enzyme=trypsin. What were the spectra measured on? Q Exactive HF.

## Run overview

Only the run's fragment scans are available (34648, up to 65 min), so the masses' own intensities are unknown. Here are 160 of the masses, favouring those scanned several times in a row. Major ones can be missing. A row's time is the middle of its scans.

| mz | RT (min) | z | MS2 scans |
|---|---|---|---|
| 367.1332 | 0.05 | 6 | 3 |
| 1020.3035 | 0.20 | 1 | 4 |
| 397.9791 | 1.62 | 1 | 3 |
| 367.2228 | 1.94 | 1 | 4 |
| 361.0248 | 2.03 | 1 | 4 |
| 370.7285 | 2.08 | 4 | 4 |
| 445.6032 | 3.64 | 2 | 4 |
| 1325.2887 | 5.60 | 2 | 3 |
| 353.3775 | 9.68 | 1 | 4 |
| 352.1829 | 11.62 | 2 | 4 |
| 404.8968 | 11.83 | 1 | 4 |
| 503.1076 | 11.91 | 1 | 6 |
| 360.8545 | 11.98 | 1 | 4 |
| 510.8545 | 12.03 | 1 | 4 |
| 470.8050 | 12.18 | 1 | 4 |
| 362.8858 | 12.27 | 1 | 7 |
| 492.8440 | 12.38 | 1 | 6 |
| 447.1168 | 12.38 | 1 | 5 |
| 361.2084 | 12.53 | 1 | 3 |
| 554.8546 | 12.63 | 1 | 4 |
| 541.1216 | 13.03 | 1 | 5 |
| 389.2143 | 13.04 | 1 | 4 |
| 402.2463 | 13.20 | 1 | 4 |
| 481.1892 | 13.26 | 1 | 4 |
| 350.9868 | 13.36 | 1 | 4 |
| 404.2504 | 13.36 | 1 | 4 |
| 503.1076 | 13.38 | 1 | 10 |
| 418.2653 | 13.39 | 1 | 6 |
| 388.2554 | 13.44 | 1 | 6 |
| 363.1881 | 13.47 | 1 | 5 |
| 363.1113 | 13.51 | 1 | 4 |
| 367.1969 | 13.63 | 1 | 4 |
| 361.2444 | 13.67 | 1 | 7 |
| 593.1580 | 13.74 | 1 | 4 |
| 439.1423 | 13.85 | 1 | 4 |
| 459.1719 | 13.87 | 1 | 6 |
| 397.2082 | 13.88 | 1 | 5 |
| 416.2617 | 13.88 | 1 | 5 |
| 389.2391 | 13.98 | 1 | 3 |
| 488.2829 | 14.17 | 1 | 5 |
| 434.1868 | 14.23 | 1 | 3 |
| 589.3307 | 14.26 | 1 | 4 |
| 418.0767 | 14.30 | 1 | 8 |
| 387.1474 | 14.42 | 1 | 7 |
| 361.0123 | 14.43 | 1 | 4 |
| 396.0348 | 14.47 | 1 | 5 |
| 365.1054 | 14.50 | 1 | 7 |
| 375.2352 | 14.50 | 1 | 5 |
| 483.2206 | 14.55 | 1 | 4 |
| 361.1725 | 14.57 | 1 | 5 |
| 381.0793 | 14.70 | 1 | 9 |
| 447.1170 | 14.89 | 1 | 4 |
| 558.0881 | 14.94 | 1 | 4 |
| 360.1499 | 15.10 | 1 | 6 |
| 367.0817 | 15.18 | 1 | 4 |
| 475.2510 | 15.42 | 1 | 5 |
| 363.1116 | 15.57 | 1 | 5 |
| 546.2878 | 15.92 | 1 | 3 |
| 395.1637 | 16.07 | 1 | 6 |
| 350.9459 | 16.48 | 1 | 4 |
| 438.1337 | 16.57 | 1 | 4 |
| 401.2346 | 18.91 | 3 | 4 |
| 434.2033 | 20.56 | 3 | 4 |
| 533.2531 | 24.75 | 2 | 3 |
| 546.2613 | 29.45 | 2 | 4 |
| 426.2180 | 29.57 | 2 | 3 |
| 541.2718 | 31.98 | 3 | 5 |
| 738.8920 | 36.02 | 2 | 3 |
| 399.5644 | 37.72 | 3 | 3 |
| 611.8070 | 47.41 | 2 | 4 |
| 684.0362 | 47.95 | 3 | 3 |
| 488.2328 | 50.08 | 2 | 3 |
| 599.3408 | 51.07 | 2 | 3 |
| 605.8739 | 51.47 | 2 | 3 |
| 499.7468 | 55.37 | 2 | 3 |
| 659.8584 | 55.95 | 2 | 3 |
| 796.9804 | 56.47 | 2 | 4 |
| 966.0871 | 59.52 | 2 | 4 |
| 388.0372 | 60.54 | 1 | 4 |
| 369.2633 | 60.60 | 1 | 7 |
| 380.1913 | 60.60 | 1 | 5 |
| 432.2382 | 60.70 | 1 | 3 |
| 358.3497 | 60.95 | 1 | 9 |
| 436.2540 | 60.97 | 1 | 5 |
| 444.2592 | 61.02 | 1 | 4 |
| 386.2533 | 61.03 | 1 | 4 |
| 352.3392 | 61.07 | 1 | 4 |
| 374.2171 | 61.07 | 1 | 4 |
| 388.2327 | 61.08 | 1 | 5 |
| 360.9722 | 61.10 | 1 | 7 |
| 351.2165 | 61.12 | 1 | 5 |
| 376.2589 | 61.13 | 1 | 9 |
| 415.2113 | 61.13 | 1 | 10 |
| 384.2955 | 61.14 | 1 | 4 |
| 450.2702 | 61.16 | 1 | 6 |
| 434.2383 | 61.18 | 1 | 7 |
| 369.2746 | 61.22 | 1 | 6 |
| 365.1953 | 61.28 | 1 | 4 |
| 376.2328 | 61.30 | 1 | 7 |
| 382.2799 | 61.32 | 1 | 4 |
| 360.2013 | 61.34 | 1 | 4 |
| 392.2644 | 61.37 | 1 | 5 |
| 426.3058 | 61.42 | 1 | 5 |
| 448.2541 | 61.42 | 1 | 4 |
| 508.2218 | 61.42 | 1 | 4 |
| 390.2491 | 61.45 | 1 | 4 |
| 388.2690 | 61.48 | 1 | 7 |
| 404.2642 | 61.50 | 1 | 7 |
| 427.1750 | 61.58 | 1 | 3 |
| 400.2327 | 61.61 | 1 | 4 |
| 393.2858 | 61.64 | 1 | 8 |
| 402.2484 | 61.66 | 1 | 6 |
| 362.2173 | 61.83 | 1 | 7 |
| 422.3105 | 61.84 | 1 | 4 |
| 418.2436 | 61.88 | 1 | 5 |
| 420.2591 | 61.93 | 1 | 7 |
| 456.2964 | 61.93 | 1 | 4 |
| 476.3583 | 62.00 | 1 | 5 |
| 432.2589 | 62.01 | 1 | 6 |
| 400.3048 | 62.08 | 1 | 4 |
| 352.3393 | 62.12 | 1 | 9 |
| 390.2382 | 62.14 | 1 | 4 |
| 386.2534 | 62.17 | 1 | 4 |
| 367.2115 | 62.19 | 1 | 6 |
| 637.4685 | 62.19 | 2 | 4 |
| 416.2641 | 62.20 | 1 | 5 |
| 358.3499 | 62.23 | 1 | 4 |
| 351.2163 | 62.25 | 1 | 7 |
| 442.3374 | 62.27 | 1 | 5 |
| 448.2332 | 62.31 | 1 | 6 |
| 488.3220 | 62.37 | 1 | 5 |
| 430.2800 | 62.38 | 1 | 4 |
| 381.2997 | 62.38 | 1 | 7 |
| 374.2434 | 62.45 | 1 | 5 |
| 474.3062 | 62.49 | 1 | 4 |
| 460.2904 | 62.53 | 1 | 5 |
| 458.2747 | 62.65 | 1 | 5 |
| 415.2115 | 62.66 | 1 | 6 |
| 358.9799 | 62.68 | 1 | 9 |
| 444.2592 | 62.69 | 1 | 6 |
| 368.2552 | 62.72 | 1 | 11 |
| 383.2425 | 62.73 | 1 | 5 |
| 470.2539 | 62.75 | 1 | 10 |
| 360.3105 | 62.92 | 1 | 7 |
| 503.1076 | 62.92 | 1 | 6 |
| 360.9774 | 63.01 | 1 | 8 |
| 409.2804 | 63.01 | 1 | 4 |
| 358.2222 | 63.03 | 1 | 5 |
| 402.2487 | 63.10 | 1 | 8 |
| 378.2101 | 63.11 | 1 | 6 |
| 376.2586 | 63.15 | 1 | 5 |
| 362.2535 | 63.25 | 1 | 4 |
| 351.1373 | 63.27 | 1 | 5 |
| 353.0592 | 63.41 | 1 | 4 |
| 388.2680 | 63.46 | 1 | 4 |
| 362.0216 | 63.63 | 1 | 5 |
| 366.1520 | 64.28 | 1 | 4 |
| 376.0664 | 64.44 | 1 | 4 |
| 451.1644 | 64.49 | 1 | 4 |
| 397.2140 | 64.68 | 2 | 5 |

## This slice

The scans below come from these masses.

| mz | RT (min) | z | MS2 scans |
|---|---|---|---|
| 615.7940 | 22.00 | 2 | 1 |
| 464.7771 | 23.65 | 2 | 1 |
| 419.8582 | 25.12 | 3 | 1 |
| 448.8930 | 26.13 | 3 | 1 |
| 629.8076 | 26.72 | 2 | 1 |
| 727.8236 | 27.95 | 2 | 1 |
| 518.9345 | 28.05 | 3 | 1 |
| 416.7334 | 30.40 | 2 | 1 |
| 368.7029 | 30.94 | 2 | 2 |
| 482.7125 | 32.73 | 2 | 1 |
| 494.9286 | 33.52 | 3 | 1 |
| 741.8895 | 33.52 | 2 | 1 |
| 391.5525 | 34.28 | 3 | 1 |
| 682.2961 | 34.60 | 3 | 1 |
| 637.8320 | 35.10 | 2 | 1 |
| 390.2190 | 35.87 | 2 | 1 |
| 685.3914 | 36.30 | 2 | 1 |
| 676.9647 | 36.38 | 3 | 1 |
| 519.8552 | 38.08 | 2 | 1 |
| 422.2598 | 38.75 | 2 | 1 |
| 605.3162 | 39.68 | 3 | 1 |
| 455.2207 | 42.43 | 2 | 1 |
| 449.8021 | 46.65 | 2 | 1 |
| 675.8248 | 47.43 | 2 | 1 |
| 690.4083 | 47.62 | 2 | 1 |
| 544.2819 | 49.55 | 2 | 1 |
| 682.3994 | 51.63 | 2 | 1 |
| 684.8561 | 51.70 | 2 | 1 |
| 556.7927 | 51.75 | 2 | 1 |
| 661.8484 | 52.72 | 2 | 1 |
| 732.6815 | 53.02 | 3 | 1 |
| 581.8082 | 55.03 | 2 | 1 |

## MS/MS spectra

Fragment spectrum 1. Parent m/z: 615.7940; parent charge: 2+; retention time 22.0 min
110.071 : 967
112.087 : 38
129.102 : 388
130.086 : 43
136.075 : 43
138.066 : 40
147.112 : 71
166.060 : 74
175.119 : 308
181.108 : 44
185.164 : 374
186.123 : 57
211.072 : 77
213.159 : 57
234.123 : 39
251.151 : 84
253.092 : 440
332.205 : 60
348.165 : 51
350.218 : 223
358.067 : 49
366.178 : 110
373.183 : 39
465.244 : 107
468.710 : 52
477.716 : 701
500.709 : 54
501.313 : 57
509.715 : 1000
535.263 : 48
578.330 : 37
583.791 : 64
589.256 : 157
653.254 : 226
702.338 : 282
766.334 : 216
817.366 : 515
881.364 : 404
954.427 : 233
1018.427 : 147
Candidate: VIHN(deam)ISEM(ox)DR, 99%
Peak labels: 509.715 [y(8)^2+] | 110.071 [imm. H] | 477.716 [y(8)-CH4SO^2+] | 817.366 [y(7)-CH4SO] | 253.092 [int HN(deam)] | 881.364 [y(7)] | 185.164 [a(2)] | 175.119 [y(1)] | 702.338 [y(6)-CH4SO] | 954.427 [y(8)-CH4SO] | 653.254 [y(5)] | 350.218 [b(3)] | 766.334 [y(6)] | 589.256 [y(5)-CH4SO] | 1018.427 [y(8)] | 366.178 [int IHN(deam)] | 465.244 [b(4)] | 251.151 [int IH] | 583.791 [parent-CH4SO^2+] | 332.205 [b(3)-H2O] | 213.159 [b(2)] | 500.709 [y(8)-H2O^2+] | 373.183 [y(3)-CH4SO] | 112.087 [imm. R-NH3] | 578.330 [b(5)]

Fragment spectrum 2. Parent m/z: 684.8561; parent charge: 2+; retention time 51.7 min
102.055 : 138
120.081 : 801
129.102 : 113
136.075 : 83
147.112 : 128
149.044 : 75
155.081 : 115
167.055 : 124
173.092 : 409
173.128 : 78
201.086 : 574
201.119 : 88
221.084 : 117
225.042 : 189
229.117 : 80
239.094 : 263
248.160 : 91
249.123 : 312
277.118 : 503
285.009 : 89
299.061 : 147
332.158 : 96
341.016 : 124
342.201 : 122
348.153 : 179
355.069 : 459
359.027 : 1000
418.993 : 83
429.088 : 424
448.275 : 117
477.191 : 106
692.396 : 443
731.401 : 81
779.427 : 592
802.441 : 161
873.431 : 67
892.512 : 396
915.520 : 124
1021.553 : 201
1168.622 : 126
Candidate: no confident match

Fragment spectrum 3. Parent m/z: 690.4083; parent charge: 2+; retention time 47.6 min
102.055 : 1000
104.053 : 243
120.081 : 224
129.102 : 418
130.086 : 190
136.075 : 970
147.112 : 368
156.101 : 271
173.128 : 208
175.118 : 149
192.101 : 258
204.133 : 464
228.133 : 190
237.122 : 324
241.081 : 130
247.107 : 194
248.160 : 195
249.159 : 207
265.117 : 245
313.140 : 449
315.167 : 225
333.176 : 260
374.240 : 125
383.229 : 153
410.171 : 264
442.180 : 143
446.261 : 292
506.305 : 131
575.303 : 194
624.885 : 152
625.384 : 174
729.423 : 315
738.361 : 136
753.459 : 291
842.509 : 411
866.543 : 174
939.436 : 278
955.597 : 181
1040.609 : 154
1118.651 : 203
Candidate: MPTALIHALALTK, 90%
Peak labels: 129.102 [y(1)-H2O] | 147.112 [y(1)] | 753.459 [y(7)] | 104.053 [imm. M] | 248.160 [y(2)] | 130.086 [y(1)-NH3] | 866.543 [y(8)] | 625.384 [y(12)^2+ 13C] | 624.885 [y(12)^2+]

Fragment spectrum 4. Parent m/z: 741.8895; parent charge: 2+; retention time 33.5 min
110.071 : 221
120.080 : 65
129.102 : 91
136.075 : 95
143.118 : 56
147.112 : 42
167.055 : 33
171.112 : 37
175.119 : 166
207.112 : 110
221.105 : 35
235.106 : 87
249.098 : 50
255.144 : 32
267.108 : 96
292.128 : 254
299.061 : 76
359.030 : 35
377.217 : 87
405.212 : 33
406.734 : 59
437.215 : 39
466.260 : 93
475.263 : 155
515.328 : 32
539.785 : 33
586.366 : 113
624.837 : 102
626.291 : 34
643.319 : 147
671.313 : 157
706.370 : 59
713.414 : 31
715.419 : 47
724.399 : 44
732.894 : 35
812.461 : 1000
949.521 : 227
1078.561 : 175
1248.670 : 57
Candidate: AYGIEHPEAGVALR, 99%
Peak labels: 812.461 [y(8)] | 292.128 [b(3)] | 949.521 [y(9)] | 110.071 [imm. H] | 1078.561 [y(10)] | 175.119 [y(1)] | 671.313 [b(6)] | 475.263 [y(9)^2+] | 643.319 [a(6)] | 586.366 [y(6)] | 207.112 [a(2)] | 624.837 [y(12)^2+] | 267.108 [int EH] | 136.075 [imm. Y] | 466.260 [y(9)-H2O^2+] | 377.217 [a(4)] | 235.106 [b(2)] | 706.370 [y(13)^2+] | 406.734 [y(8)^2+] | 1248.670 [y(12)] | 143.118 [int GI-CO] | 249.098 [int EH-H2O] | 437.215 [int GIEH] | 171.112 [int GI] | 405.212 [b(4)] | 539.785 [y(10)^2+] | 515.328 [y(5)]

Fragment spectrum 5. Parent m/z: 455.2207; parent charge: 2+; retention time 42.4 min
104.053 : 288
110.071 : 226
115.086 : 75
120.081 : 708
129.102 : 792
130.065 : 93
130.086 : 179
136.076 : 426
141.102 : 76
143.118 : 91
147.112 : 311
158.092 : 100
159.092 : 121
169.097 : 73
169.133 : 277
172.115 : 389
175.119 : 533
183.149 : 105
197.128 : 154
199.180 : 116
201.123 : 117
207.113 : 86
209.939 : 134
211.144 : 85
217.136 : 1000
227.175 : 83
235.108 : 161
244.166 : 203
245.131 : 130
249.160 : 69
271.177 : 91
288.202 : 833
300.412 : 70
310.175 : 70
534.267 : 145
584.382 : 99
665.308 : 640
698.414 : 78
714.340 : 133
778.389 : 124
Candidate: MIMMDIR, 99%
Peak labels: 217.136 [a(2)] | 288.202 [y(2)] | 665.308 [y(5)] | 175.119 [y(1)] | 104.053 [imm. M] | 534.267 [y(4)] | 245.131 [b(2)] | 778.389 [y(6)] | 158.092 [y(1)-NH3] | 271.177 [y(2)-NH3]

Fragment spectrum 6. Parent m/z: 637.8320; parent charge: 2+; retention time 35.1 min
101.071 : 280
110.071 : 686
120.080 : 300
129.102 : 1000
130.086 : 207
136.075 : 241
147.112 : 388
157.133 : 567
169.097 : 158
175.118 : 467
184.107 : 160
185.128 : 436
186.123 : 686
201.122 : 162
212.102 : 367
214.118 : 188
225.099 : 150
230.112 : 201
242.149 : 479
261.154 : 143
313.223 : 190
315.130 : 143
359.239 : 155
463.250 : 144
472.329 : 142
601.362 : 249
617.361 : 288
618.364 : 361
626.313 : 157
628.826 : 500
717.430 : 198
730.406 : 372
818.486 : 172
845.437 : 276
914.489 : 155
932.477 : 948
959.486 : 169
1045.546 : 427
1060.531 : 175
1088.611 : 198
Candidate: QTISDEEIIAR, 99%
Peak labels: 932.477 [y(8)] | 628.826 [parent-H2O^2+] | 175.118 [y(1)] | 1045.546 [y(9)] | 730.406 [y(6)] | 212.102 [b(2)-H2O] | 101.071 [a(1)] | 845.437 [y(7)] | 601.362 [y(5)] | 230.112 [b(2)] | 359.239 [y(3)] | 472.329 [y(4)]

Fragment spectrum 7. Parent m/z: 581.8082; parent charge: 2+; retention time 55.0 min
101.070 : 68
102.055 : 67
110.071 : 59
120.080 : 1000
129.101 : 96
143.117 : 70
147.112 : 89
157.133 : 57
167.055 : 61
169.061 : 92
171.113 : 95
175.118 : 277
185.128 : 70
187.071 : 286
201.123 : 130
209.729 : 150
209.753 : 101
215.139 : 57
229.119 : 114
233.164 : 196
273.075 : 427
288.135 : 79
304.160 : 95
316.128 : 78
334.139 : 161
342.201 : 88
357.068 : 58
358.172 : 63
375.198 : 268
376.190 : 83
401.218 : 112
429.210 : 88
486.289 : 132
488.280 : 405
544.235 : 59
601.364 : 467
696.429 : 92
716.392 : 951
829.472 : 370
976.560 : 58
Candidate: EGFIN(deam)LLAER, 99%
Peak labels: 120.080 [imm. F] | 716.392 [y(6)] | 601.364 [y(5)] | 488.280 [y(4)] | 829.472 [y(7)] | 187.071 [b(2)] | 175.118 [y(1)] | 375.198 [y(3)] | 334.139 [b(3)] | 201.123 [int IN(deam)-CO] | 229.119 [int IN(deam)] | 304.160 [y(2)] | 169.061 [b(2)-H2O] | 429.210 [b(4)-H2O] | 342.201 [int IN(deam)L] | 316.128 [b(3)-H2O] | 185.128 [int LA] | 102.055 [a(1)] | 358.172 [y(3)-NH3] | 544.235 [b(5)-H2O] | 157.133 [int LA-CO]

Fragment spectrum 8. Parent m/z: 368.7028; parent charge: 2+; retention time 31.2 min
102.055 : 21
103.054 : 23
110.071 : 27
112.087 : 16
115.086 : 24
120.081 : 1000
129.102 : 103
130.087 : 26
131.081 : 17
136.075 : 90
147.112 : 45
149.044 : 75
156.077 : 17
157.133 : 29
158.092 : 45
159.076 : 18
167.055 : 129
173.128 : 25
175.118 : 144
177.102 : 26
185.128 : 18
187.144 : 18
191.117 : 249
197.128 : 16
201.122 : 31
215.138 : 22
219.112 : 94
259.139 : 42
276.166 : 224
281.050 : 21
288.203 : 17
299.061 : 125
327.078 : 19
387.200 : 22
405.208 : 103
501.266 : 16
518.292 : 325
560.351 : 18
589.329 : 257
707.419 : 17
Candidate: FADKAGK, 80%; something unlisted, 20%
Peak labels: 120.081 [imm. F] | 518.292 [y(5)] | 589.329 [y(6)] | 191.117 [a(2)] | 129.102 [y(1)-H2O] | 219.112 [b(2)] | 147.112 [y(1)] | 130.087 [y(1)-NH3] | 501.266 [y(5)-NH3]

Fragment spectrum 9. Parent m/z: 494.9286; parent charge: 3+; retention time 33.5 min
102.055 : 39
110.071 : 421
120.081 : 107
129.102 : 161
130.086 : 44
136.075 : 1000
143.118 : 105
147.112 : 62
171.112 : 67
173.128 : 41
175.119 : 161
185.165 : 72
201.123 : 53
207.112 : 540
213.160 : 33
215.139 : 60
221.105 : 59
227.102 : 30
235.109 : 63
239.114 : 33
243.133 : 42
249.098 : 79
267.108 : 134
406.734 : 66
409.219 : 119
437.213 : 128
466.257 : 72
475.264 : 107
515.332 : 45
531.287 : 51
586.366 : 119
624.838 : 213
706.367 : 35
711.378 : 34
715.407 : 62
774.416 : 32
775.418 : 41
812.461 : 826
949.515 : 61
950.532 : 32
The same neutral mass as scan 4, in a different charge state and at about the same time. Recurring here: that scan's y(5), y(6), y(8), y(8)^2+, y(9), y(9)^2+, y(12)^2+ and y(13)^2+.
Candidate: AYGIEHPEAGVALR, 99%
Peak labels: 136.075 [imm. Y] | 812.461 [y(8)] | 207.112 [a(2)] | 110.071 [imm. H] | 624.838 [y(12)^2+] | 175.119 [y(1)] | 267.108 [int EH] | 437.213 [int GIEH] | 586.366 [y(6)] | 475.264 [y(9)^2+] | 143.118 [int GI-CO] | 249.098 [int EH-H2O] | 466.257 [y(9)-H2O^2+] | 171.112 [int GI] | 406.734 [y(8)^2+] | 235.109 [b(2)] | 715.407 [y(7)] | 949.515 [y(9)] | 215.139 [int IE-CO] | 515.332 [y(5)] | 243.133 [int IE] | 102.055 [imm. E] | 706.367 [y(13)^2+] | 239.114 [int EH-CO] | 227.102 [int PE]

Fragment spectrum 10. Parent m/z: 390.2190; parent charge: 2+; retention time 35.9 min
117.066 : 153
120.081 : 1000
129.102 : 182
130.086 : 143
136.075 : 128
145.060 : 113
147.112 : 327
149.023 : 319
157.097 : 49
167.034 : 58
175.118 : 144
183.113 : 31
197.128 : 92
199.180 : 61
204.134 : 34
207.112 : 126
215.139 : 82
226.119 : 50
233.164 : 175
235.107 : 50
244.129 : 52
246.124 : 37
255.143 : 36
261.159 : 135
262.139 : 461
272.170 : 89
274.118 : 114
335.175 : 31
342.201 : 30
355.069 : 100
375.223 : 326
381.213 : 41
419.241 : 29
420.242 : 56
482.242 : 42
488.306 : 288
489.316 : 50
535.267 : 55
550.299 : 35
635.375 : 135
Candidate: GSFLIDK, 99%
Peak labels: 120.081 [imm. F] | 262.139 [y(2)] | 147.112 [y(1)] | 375.223 [y(3)] | 488.306 [y(4)] | 129.102 [y(1)-H2O] | 233.164 [int FL-CO] | 117.066 [a(2)] | 130.086 [y(1)-NH3] | 261.159 [int FL] | 635.375 [y(5)] | 207.112 [int SF-CO] | 274.118 [b(3)-H2O] | 145.060 [b(2)] | 244.129 [y(2)-H2O] | 235.107 [int SF] | 381.213 [parent-H2O^2+] | 342.201 [int LID]

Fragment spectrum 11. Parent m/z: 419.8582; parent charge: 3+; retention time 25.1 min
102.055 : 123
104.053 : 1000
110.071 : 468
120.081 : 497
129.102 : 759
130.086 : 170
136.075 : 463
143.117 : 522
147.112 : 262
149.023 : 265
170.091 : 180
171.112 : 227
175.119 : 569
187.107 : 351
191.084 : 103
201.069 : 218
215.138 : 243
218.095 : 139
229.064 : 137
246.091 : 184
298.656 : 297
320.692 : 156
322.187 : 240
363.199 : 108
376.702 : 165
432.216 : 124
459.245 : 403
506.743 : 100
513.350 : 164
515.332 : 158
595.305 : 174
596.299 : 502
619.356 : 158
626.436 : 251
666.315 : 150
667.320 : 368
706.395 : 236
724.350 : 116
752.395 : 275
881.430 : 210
Candidate: MNMEGVHHFR, 99%
Peak labels: 104.053 [imm. M] | 175.119 [y(1)] | 596.299 [y(4)] | 120.081 [imm. F] | 110.071 [imm. H] | 459.245 [y(3)] | 298.656 [y(4)^2+] | 752.395 [y(6)] | 322.187 [y(2)] | 881.430 [y(7)] | 246.091 [b(2)] | 376.702 [y(6)^2+] | 218.095 [a(2)] | 229.064 [b(2)-NH3] | 432.216 [y(7)-H2O^2+] | 102.055 [imm. E] | 506.743 [y(8)^2+]

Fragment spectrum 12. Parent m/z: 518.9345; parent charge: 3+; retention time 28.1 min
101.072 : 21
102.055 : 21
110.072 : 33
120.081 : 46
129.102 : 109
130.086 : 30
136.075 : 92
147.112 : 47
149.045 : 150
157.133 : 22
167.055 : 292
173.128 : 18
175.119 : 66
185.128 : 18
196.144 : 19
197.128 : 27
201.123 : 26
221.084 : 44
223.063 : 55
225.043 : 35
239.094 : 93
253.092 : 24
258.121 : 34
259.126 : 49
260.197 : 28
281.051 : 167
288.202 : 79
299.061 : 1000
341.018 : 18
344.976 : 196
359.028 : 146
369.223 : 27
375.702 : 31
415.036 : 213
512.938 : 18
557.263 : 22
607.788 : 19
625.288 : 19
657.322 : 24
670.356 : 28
Candidate: QLVEQGREPDDLR, 90%
Peak labels: 288.202 [y(2)] | 175.119 [y(1)] | 657.322 [y(11)^2+] | 102.055 [imm. E] | 101.072 [a(1)] | 607.788 [y(10)^2+] | 625.288 [b(11)-H2O^2+] | 512.938 [parent-H2O^3+]

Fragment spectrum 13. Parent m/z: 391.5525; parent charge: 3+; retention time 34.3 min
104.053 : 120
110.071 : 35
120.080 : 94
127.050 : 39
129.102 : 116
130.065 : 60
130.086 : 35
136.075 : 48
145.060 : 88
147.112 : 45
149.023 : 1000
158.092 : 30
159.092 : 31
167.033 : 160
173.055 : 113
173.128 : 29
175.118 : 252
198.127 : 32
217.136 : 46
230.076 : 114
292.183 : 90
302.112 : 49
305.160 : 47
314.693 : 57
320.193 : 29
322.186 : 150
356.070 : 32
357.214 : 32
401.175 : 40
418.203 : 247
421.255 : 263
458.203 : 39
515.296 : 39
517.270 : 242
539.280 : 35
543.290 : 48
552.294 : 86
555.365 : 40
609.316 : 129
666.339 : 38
Candidate: IKDWILDNR, 98%
Peak labels: 175.118 [y(1)] | 517.270 [y(4)] | 543.290 [b(4)] | 515.296 [a(4)] | 357.214 [b(3)] | 159.092 [imm. W] | 158.092 [y(1)-NH3]
Probably mixed in: DGGMVFR (2+), giving 173.055 [b(2)] | 230.076 [b(3)] | 322.186 [y(2)] | 421.255 [y(3)] | 552.294 [y(4)] | 609.316 [y(5)] | 666.339 [y(6)]

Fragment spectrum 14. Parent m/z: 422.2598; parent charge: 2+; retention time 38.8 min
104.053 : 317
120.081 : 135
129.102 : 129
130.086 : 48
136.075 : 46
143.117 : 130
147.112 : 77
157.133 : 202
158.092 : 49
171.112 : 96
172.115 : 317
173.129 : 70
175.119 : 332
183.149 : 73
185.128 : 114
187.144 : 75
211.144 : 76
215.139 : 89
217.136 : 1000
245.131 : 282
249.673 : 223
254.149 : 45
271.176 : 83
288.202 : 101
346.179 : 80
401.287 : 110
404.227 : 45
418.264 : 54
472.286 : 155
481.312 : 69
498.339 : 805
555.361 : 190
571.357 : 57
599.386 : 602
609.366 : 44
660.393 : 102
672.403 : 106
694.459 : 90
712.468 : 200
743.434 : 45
Candidate: MLTPIIR, 99%
Peak labels: 217.136 [a(2)] | 498.339 [y(4)] | 599.386 [y(5)] | 175.119 [y(1)] | 104.053 [imm. M] | 245.131 [b(2)] | 249.673 [y(4)^2+] | 712.468 [y(6)] | 401.287 [y(3)] | 288.202 [y(2)] | 694.459 [y(6)-H2O] | 215.139 [int LT] | 271.176 [y(2)-NH3] | 346.179 [b(3)] | 211.144 [int PI] | 187.144 [int LT-CO] | 183.149 [int PI-CO] | 481.312 [y(4)-NH3] | 158.092 [y(1)-NH3]

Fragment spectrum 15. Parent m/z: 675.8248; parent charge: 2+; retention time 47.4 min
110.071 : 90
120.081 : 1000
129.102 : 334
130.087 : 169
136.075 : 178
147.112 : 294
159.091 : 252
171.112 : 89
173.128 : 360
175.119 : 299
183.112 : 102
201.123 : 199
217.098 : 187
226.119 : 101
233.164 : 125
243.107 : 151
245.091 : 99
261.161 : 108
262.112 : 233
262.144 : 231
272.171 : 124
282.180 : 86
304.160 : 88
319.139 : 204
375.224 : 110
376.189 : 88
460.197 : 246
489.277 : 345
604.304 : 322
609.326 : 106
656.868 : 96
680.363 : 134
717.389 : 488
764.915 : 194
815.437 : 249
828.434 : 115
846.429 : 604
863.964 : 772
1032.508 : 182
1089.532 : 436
Candidate: FNGWELDINSR, 99%
Peak labels: 120.081 [imm. F] | 846.429 [y(7)] | 717.389 [y(6)] | 1089.532 [y(9)] | 489.277 [y(4)] | 604.304 [y(5)] | 175.119 [y(1)] | 159.091 [imm. W] | 319.139 [b(3)] | 1032.508 [y(8)] | 245.091 [b(2)-NH3] | 376.189 [y(3)]

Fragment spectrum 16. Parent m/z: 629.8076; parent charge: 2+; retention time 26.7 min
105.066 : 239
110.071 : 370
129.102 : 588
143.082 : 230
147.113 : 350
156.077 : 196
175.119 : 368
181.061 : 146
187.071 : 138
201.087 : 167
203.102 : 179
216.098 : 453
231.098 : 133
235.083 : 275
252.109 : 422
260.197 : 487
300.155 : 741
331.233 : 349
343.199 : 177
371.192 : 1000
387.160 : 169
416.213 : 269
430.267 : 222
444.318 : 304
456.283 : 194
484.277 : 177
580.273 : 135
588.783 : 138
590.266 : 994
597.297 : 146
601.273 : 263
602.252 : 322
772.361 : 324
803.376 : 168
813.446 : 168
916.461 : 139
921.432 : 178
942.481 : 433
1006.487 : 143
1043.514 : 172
Candidate: SQTGLGISQGSSH, 99%
Peak labels: 216.098 [b(2)] | 110.071 [imm. H] | 772.361 [y(8)] | 602.252 [y(6)] | 156.077 [y(1)] | 1043.514 [y(11)] | 387.160 [y(4)]

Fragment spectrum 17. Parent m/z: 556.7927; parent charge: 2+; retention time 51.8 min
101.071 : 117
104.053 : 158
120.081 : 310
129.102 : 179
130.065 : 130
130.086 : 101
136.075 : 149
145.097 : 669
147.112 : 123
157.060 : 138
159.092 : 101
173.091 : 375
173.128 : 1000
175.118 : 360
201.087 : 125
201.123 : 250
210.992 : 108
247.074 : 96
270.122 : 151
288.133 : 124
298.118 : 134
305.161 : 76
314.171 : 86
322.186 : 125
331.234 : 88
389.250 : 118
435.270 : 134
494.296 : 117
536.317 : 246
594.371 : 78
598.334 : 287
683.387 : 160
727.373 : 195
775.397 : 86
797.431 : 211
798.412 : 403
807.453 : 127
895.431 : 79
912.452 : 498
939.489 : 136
Candidate: SLDNFFTIR, 99%
Peak labels: 173.128 [a(2)] | 912.452 [y(7)] | 175.118 [y(1)] | 120.081 [imm. F] | 201.123 [b(2)] | 536.317 [y(4)] | 797.431 [y(6)] | 683.387 [y(5)] | 389.250 [y(3)] | 895.431 [y(7)-NH3]

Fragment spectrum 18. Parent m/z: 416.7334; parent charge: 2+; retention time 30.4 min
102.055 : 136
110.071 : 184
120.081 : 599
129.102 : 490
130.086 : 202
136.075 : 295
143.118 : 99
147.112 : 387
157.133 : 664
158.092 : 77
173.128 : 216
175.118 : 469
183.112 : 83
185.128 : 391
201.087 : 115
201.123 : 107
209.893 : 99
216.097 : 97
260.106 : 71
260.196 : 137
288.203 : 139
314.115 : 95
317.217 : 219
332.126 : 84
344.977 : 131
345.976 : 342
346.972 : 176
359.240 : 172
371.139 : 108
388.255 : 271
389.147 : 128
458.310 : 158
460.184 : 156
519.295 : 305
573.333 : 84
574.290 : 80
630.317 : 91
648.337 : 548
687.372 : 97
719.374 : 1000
Candidate: IAEMAGIK, 99%
Peak labels: 719.374 [y(7)] | 157.133 [a(2)] | 648.337 [y(6)] | 129.102 [y(1)-H2O] | 185.128 [b(2)] | 147.112 [y(1)] | 519.295 [y(5)] | 388.255 [y(4)] | 317.217 [y(3)] | 130.086 [y(1)-NH3] | 260.196 [y(2)] | 102.055 [imm. E] | 389.147 [int EMAG] | 201.087 [int AE] | 314.115 [int AEM-H2O] | 332.126 [int AEM] | 260.106 [int MAG]

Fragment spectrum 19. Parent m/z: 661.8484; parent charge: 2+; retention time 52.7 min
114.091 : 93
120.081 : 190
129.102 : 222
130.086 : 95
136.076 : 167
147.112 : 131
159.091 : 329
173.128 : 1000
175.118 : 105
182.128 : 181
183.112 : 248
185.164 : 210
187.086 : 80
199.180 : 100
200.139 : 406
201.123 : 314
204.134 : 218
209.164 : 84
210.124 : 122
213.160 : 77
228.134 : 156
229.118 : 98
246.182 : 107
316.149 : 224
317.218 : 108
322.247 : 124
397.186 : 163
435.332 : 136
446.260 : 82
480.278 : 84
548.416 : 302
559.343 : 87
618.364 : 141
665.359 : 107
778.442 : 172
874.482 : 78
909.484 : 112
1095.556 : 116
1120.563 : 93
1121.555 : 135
Candidate: QVWMLNAYLGK, 99%
Peak labels: 200.139 [a(2)] | 159.091 [imm. W] | 129.102 [y(1)-H2O] | 204.134 [y(2)] | 778.442 [y(7)] | 136.076 [imm. Y] | 397.186 [b(3)-NH3] | 228.134 [b(2)] | 147.112 [y(1)] | 210.124 [b(2)-H2O] | 1095.556 [y(9)] | 909.484 [y(8)] | 317.218 [y(3)] | 665.359 [y(6)] | 130.086 [y(1)-NH3] | 480.278 [y(4)]
Probably mixed in: SLDMDSIIAEVK (2+), giving 201.123 [b(2)] | 246.182 [y(2)] | 316.149 [b(3)] | 446.260 [y(4)] | 559.343 [y(5)] | 874.482 [y(8)]

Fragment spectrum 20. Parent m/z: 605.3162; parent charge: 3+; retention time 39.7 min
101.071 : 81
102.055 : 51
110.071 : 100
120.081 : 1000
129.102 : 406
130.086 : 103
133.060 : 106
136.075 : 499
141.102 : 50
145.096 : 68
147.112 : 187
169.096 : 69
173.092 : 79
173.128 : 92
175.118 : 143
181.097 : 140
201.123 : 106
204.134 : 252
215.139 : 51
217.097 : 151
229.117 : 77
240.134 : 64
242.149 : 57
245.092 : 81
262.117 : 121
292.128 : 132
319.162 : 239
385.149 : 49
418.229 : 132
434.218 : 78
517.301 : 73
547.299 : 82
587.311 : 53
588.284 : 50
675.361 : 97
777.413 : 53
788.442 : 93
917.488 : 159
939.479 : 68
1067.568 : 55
Candidate: FNGTVEVKDGHLVVN(deam)GK, 90%
Peak labels: 120.081 [imm. F] | 129.102 [y(1)-H2O] | 204.134 [y(2)] | 319.162 [y(3)] | 147.112 [y(1)] | 418.229 [y(4)] | 262.117 [b(2)] | 201.123 [int TV] | 130.086 [y(1)-NH3] | 110.071 [imm. H] | 173.128 [int TV-CO] | 245.092 [b(2)-NH3] | 229.117 [int VE] | 517.301 [y(5)] | 939.479 [y(9)] | 1067.568 [y(10)] | 102.055 [imm. E]

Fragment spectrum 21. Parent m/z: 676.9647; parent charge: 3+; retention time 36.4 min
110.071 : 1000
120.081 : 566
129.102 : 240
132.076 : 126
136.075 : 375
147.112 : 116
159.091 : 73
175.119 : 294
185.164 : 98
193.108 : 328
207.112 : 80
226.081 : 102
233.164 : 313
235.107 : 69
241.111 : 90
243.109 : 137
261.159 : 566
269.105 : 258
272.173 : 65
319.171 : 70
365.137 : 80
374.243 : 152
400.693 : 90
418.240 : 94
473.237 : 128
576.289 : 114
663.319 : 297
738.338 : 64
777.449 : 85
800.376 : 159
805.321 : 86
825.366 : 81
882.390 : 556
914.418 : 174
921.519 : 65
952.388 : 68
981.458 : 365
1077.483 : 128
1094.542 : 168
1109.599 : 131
Candidate: HMNSTSFFYNHSSQWR, 99%
Peak labels: 110.071 [imm. H] | 120.081 [imm. F] | 136.075 [imm. Y] | 663.319 [y(5)] | 175.119 [y(1)] | 269.105 [b(2)] | 914.418 [y(7)] | 800.376 [y(6)] | 1077.483 [y(8)] | 576.289 [y(4)] | 400.693 [y(6)^2+] | 241.111 [a(2)] | 805.321 [b(7)] | 207.112 [int SF-CO] | 365.137 [b(3)-H2O] | 159.091 [imm. W] | 235.107 [int SF] | 952.388 [b(8)]
Probably mixed in: LFIVGSNSSSSTR (2+), giving 261.159 [b(2)] | 374.243 [b(3)] | 738.338 [y(7)] | 825.366 [y(8)] | 882.390 [y(9)] | 981.458 [y(10)] | 1094.542 [y(11)]

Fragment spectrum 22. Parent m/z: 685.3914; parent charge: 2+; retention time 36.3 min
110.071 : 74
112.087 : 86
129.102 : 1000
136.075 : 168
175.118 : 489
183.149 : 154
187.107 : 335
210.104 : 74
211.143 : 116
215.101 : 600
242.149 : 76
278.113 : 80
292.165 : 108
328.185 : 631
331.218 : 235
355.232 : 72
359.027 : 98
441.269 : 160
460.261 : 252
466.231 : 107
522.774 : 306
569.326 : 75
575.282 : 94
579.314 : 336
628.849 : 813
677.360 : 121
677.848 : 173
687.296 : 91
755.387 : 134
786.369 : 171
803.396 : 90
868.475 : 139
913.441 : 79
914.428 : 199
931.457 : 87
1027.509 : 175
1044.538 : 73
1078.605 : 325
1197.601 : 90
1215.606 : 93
Candidate: YKPLLGTSYISK, 90%
Peak labels: 129.102 [y(1)-H2O] | 579.314 [y(5)-H2O] | 1078.605 [y(10)] | 136.075 [imm. Y] | 868.475 [y(8)] | 755.387 [y(7)] | 292.165 [b(2)]

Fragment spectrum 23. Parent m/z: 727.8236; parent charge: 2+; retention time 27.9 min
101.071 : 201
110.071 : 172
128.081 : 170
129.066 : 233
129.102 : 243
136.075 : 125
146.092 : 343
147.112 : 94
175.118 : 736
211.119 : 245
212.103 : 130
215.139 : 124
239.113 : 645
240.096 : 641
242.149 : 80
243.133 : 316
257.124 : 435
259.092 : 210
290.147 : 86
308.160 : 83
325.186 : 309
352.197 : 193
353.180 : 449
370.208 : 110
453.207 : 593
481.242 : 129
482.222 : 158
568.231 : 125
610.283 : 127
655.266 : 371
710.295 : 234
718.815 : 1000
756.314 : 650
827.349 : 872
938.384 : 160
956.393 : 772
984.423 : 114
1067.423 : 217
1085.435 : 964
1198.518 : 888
Candidate: QQIEEATSDYDR, 99%
Peak labels: 718.815 [parent-H2O^2+] | 1085.435 [y(9)] | 1198.518 [y(10)] | 827.349 [y(7)] | 956.393 [y(8)] | 175.118 [y(1)] | 756.314 [y(6)] | 239.113 [b(2)-H2O] | 240.096 [b(2)-NH3] | 453.207 [y(3)] | 353.180 [b(3)-NH3] | 257.124 [b(2)] | 655.266 [y(5)] | 243.133 [int IE] | 1067.423 [y(9)-H2O] | 259.092 [int EE] | 101.071 [a(1)] | 352.197 [b(3)-H2O] | 938.384 [y(8)-H2O] | 482.222 [b(4)-NH3] | 481.242 [b(4)-H2O] | 610.283 [b(5)-H2O] | 568.231 [y(4)] | 136.075 [imm. Y] | 215.139 [int IE-CO] | 984.423 [b(9)-H2O] | 370.208 [b(3)] | 290.147 [y(2)] | 242.149 [int QI]

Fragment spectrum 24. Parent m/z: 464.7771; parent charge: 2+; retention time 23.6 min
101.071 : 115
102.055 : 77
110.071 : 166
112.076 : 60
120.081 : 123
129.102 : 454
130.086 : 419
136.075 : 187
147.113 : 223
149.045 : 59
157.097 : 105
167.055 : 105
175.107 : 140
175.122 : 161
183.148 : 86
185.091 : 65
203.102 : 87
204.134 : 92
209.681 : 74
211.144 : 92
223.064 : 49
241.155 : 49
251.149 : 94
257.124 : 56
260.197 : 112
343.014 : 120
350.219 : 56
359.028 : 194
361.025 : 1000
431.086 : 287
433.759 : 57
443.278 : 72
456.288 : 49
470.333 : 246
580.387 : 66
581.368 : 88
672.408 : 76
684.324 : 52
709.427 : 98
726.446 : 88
Candidate: TTQQPIIK, 99%
Peak labels: 129.102 [y(1)-H2O] | 130.086 [y(1)-NH3] | 470.333 [y(4)] | 147.113 [y(1)] | 175.107 [a(2)] | 101.071 [imm. Q] | 260.197 [y(2)] | 709.427 [y(6)-NH3] | 581.368 [y(5)-NH3] | 726.446 [y(6)] | 203.102 [b(2)] | 185.091 [b(2)-H2O]

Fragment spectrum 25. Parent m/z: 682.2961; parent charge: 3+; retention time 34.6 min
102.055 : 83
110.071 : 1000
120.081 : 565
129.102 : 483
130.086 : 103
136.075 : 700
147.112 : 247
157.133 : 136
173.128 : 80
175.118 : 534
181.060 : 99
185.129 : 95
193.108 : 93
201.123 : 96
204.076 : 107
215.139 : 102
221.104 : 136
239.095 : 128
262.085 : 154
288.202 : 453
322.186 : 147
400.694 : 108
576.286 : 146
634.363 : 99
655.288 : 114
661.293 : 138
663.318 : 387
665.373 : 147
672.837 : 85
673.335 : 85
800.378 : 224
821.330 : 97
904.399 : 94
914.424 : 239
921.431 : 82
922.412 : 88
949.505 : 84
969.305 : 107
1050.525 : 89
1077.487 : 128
Relative to scan 21, this peptide measures about 15.99 Da heavier. Shared peaks include that scan's y(1), y(4), y(5), y(6), y(6)^2+, y(7) and y(8). Moved by the same mass: that scan's b(7) to 821.330.
Candidate: HM(ox)NSTSFFYNHSSQWR, 90%
Peak labels: 110.071 [imm. H] | 136.075 [imm. Y] | 120.081 [imm. F] | 175.118 [y(1)] | 663.318 [y(5)] | 914.424 [y(7)] | 800.378 [y(6)] | 262.085 [int M(ox)N] | 576.286 [y(4)] | 221.104 [b(2)-CH4SO] | 1077.487 [y(8)] | 400.694 [y(6)^2+] | 821.330 [b(7)] | 904.399 [b(8)-CH4SO]

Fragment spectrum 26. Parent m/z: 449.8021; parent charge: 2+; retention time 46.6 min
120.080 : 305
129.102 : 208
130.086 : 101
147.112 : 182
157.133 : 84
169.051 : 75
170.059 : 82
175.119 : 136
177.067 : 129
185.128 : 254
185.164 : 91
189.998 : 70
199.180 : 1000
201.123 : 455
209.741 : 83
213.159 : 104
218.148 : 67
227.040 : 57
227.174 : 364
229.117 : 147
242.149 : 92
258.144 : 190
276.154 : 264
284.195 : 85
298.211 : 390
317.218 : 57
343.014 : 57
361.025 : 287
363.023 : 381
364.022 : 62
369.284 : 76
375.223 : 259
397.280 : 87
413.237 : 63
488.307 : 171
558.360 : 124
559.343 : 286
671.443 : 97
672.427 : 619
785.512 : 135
Candidate: LLLAILDK, 85%; LLLAIIDK, 5%; LIIALLDK, 5%
Peak labels, assuming the first: 199.180 [a(2)] | 672.427 [y(6)] | 201.123 [int LD-CO] | 298.211 [int LLA] | 227.174 [b(2)] | 559.343 [y(5)] | 375.223 [y(3)] | 185.128 [int LA] | 129.102 [y(1)-H2O] | 147.112 [y(1)] | 488.307 [y(4)] | 229.117 [int LD] | 785.512 [y(7)] | 130.086 [y(1)-NH3] | 157.133 [int LA-CO] | 413.237 [int AILD]

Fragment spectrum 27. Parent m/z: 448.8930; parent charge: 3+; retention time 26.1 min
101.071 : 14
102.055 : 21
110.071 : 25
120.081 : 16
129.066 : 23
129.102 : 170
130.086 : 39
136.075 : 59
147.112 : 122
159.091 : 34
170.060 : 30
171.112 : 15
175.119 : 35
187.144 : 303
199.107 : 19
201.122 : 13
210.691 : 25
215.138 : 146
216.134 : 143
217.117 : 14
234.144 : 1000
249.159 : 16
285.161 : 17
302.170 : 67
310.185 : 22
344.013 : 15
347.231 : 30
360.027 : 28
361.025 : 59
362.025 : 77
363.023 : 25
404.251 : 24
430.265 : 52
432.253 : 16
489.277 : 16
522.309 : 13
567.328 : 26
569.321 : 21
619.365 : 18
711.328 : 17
Candidate: EQNYAGIHTVGR, 90%
Peak labels: 136.075 [imm. Y] | 175.119 [y(1)] | 110.071 [imm. H] | 102.055 [a(1)] | 569.321 [y(5)] | 285.161 [y(5)^2+] | 432.253 [y(4)] | 101.071 [imm. Q]

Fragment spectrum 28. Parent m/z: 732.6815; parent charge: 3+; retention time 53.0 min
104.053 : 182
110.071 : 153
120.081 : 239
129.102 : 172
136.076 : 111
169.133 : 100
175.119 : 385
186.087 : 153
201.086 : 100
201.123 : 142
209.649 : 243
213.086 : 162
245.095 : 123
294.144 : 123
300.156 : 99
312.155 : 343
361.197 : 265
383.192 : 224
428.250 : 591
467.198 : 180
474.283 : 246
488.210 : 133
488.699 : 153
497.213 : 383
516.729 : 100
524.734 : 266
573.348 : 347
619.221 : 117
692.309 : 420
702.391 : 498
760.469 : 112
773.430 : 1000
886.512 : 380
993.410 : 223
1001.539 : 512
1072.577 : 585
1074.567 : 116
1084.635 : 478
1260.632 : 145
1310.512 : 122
Candidate: ANSGHPGAPM(ox)GMADIAEVLWR, 99%
Peak labels: 773.430 [y(6)] | 1072.577 [y(9)] | 1001.539 [y(8)] | 702.391 [y(5)] | 692.309 [b(8)] | 175.119 [y(1)] | 497.213 [b(11)^2+] | 886.512 [y(7)] | 573.348 [y(4)] | 361.197 [y(2)] | 474.283 [y(3)] | 993.410 [b(11)] | 104.053 [imm. M] | 467.198 [b(5)] | 186.087 [b(2)] | 488.699 [b(11)-NH3^2+] | 110.071 [imm. H] | 1260.632 [y(11)] | 488.210 [b(11)-H2O^2+] | 245.095 [int PM(ox)] | 1310.512 [b(14)] | 619.221 [int PM(ox)GMAD] | 201.086 [int AE] | 300.156 [int ADI]

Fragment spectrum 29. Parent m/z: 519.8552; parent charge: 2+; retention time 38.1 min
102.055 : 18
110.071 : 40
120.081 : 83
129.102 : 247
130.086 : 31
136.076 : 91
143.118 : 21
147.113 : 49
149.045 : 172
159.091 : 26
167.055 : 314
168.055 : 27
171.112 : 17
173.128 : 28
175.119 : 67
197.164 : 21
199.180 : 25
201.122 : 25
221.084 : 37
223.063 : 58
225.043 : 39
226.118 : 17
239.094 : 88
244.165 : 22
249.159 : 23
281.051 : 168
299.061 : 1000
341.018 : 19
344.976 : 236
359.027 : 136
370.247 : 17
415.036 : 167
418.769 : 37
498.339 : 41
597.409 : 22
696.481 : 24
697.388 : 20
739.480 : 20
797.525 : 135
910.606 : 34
Candidate: KITVVPILR, 90%
Peak labels: 797.525 [y(7)] | 175.119 [y(1)] | 498.339 [y(4)] | 910.606 [y(8)] | 696.481 [y(6)] | 597.409 [y(5)]

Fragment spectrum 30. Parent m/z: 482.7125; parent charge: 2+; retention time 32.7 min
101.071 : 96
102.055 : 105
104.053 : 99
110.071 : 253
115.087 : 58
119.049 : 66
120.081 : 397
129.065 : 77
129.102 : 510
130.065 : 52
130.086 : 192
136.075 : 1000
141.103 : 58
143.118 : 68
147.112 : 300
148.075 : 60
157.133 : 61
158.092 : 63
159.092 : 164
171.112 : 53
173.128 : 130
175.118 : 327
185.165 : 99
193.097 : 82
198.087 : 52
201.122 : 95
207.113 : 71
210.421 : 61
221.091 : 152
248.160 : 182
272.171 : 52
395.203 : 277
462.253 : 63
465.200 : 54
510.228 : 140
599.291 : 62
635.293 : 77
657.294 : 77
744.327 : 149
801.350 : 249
Candidate: YGSFDYGR, 99%
Peak labels: 136.075 [imm. Y] | 120.081 [imm. F] | 175.118 [y(1)] | 395.203 [y(3)] | 801.350 [y(7)] | 221.091 [b(2)] | 744.327 [y(6)] | 510.228 [y(4)] | 193.097 [a(2)] | 657.294 [y(5)] | 158.092 [y(1)-NH3]

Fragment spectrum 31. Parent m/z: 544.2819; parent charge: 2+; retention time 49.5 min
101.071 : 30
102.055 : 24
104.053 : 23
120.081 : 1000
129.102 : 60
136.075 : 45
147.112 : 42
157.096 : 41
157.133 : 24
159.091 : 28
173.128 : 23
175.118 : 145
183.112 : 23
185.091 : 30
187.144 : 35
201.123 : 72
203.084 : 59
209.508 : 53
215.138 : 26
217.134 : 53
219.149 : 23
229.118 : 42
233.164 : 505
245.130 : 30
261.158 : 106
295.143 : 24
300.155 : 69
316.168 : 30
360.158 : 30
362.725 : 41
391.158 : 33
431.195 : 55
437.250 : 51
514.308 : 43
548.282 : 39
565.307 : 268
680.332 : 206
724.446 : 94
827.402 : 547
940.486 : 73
Candidate: FLFDQYVR, 99%
Peak labels: 120.081 [imm. F] | 827.402 [y(6)] | 233.164 [a(2)] | 565.307 [y(4)] | 680.332 [y(5)] | 175.118 [y(1)] | 261.158 [b(2)] | 940.486 [y(7)] | 437.250 [y(3)] | 136.075 [imm. Y] | 548.282 [y(4)-NH3] | 391.158 [int FDQ] | 101.071 [imm. Q]

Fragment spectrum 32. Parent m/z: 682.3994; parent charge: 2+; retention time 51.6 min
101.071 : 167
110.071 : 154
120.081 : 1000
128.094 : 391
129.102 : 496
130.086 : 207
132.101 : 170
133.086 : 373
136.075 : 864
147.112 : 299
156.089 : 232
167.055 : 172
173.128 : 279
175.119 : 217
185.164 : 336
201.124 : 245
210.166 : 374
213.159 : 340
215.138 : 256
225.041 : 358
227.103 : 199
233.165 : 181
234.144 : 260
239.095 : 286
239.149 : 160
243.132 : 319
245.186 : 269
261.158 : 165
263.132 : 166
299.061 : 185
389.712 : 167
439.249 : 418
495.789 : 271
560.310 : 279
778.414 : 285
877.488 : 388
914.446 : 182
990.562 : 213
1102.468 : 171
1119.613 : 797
Candidate: IGRPPEQVLEIL, 90%
Peak labels: 1119.613 [b(10)] | 439.249 [b(8)^2+] | 877.488 [b(8)] | 778.414 [b(7)] | 560.310 [b(10)^2+] | 495.789 [b(9)^2+] | 245.186 [y(2)] | 990.562 [b(9)] | 132.101 [y(1)] | 389.712 [b(7)^2+] | 101.071 [imm. Q]

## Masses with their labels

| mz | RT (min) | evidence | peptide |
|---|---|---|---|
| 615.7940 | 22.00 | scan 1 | VIHN(deam)ISEM(ox)DR |
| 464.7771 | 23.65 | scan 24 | TTQQPIIK |
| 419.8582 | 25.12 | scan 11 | MNMEGVHHFR |
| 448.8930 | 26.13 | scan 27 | EQNYAGIHTVGR |
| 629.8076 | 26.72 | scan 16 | SQTGLGISQGSSH |
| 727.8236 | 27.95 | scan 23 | QQIEEATSDYDR |
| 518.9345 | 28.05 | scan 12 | QLVEQGREPDDLR |
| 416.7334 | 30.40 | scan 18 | IAEMAGIK |
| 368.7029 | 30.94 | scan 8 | FADKAGK (uncertain) |
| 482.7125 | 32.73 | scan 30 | YGSFDYGR |
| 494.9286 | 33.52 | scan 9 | AYGIEHPEAGVALR |
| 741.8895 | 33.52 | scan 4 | AYGIEHPEAGVALR |
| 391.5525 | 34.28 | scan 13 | IKDWILDNR |
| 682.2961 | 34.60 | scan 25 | HM(ox)NSTSFFYNHSSQWR |
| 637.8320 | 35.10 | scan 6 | QTISDEEIIAR |
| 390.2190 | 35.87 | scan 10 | GSFLIDK |
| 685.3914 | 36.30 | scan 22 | YKPLLGTSYISK |
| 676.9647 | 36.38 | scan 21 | HMNSTSFFYNHSSQWR |
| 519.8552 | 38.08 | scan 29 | KITVVPILR |
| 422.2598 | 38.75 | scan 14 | MLTPIIR |
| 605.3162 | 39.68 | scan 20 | FNGTVEVKDGHLVVN(deam)GK |
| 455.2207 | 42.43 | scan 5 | MIMMDIR |
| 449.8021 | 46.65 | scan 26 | LLLAILDK |
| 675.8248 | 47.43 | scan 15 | FNGWELDINSR |
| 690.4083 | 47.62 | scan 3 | MPTALIHALALTK |
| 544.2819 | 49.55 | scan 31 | FLFDQYVR |
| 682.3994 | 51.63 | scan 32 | IGRPPEQVLEIL |
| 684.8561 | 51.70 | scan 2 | unknown |
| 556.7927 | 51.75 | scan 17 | SLDNFFTIR |
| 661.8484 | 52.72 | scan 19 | QVWMLNAYLGK |
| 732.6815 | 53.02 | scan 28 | ANSGHPGAPM(ox)GMADIAEVLWR |
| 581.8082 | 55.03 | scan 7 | EGFIN(deam)LLAER |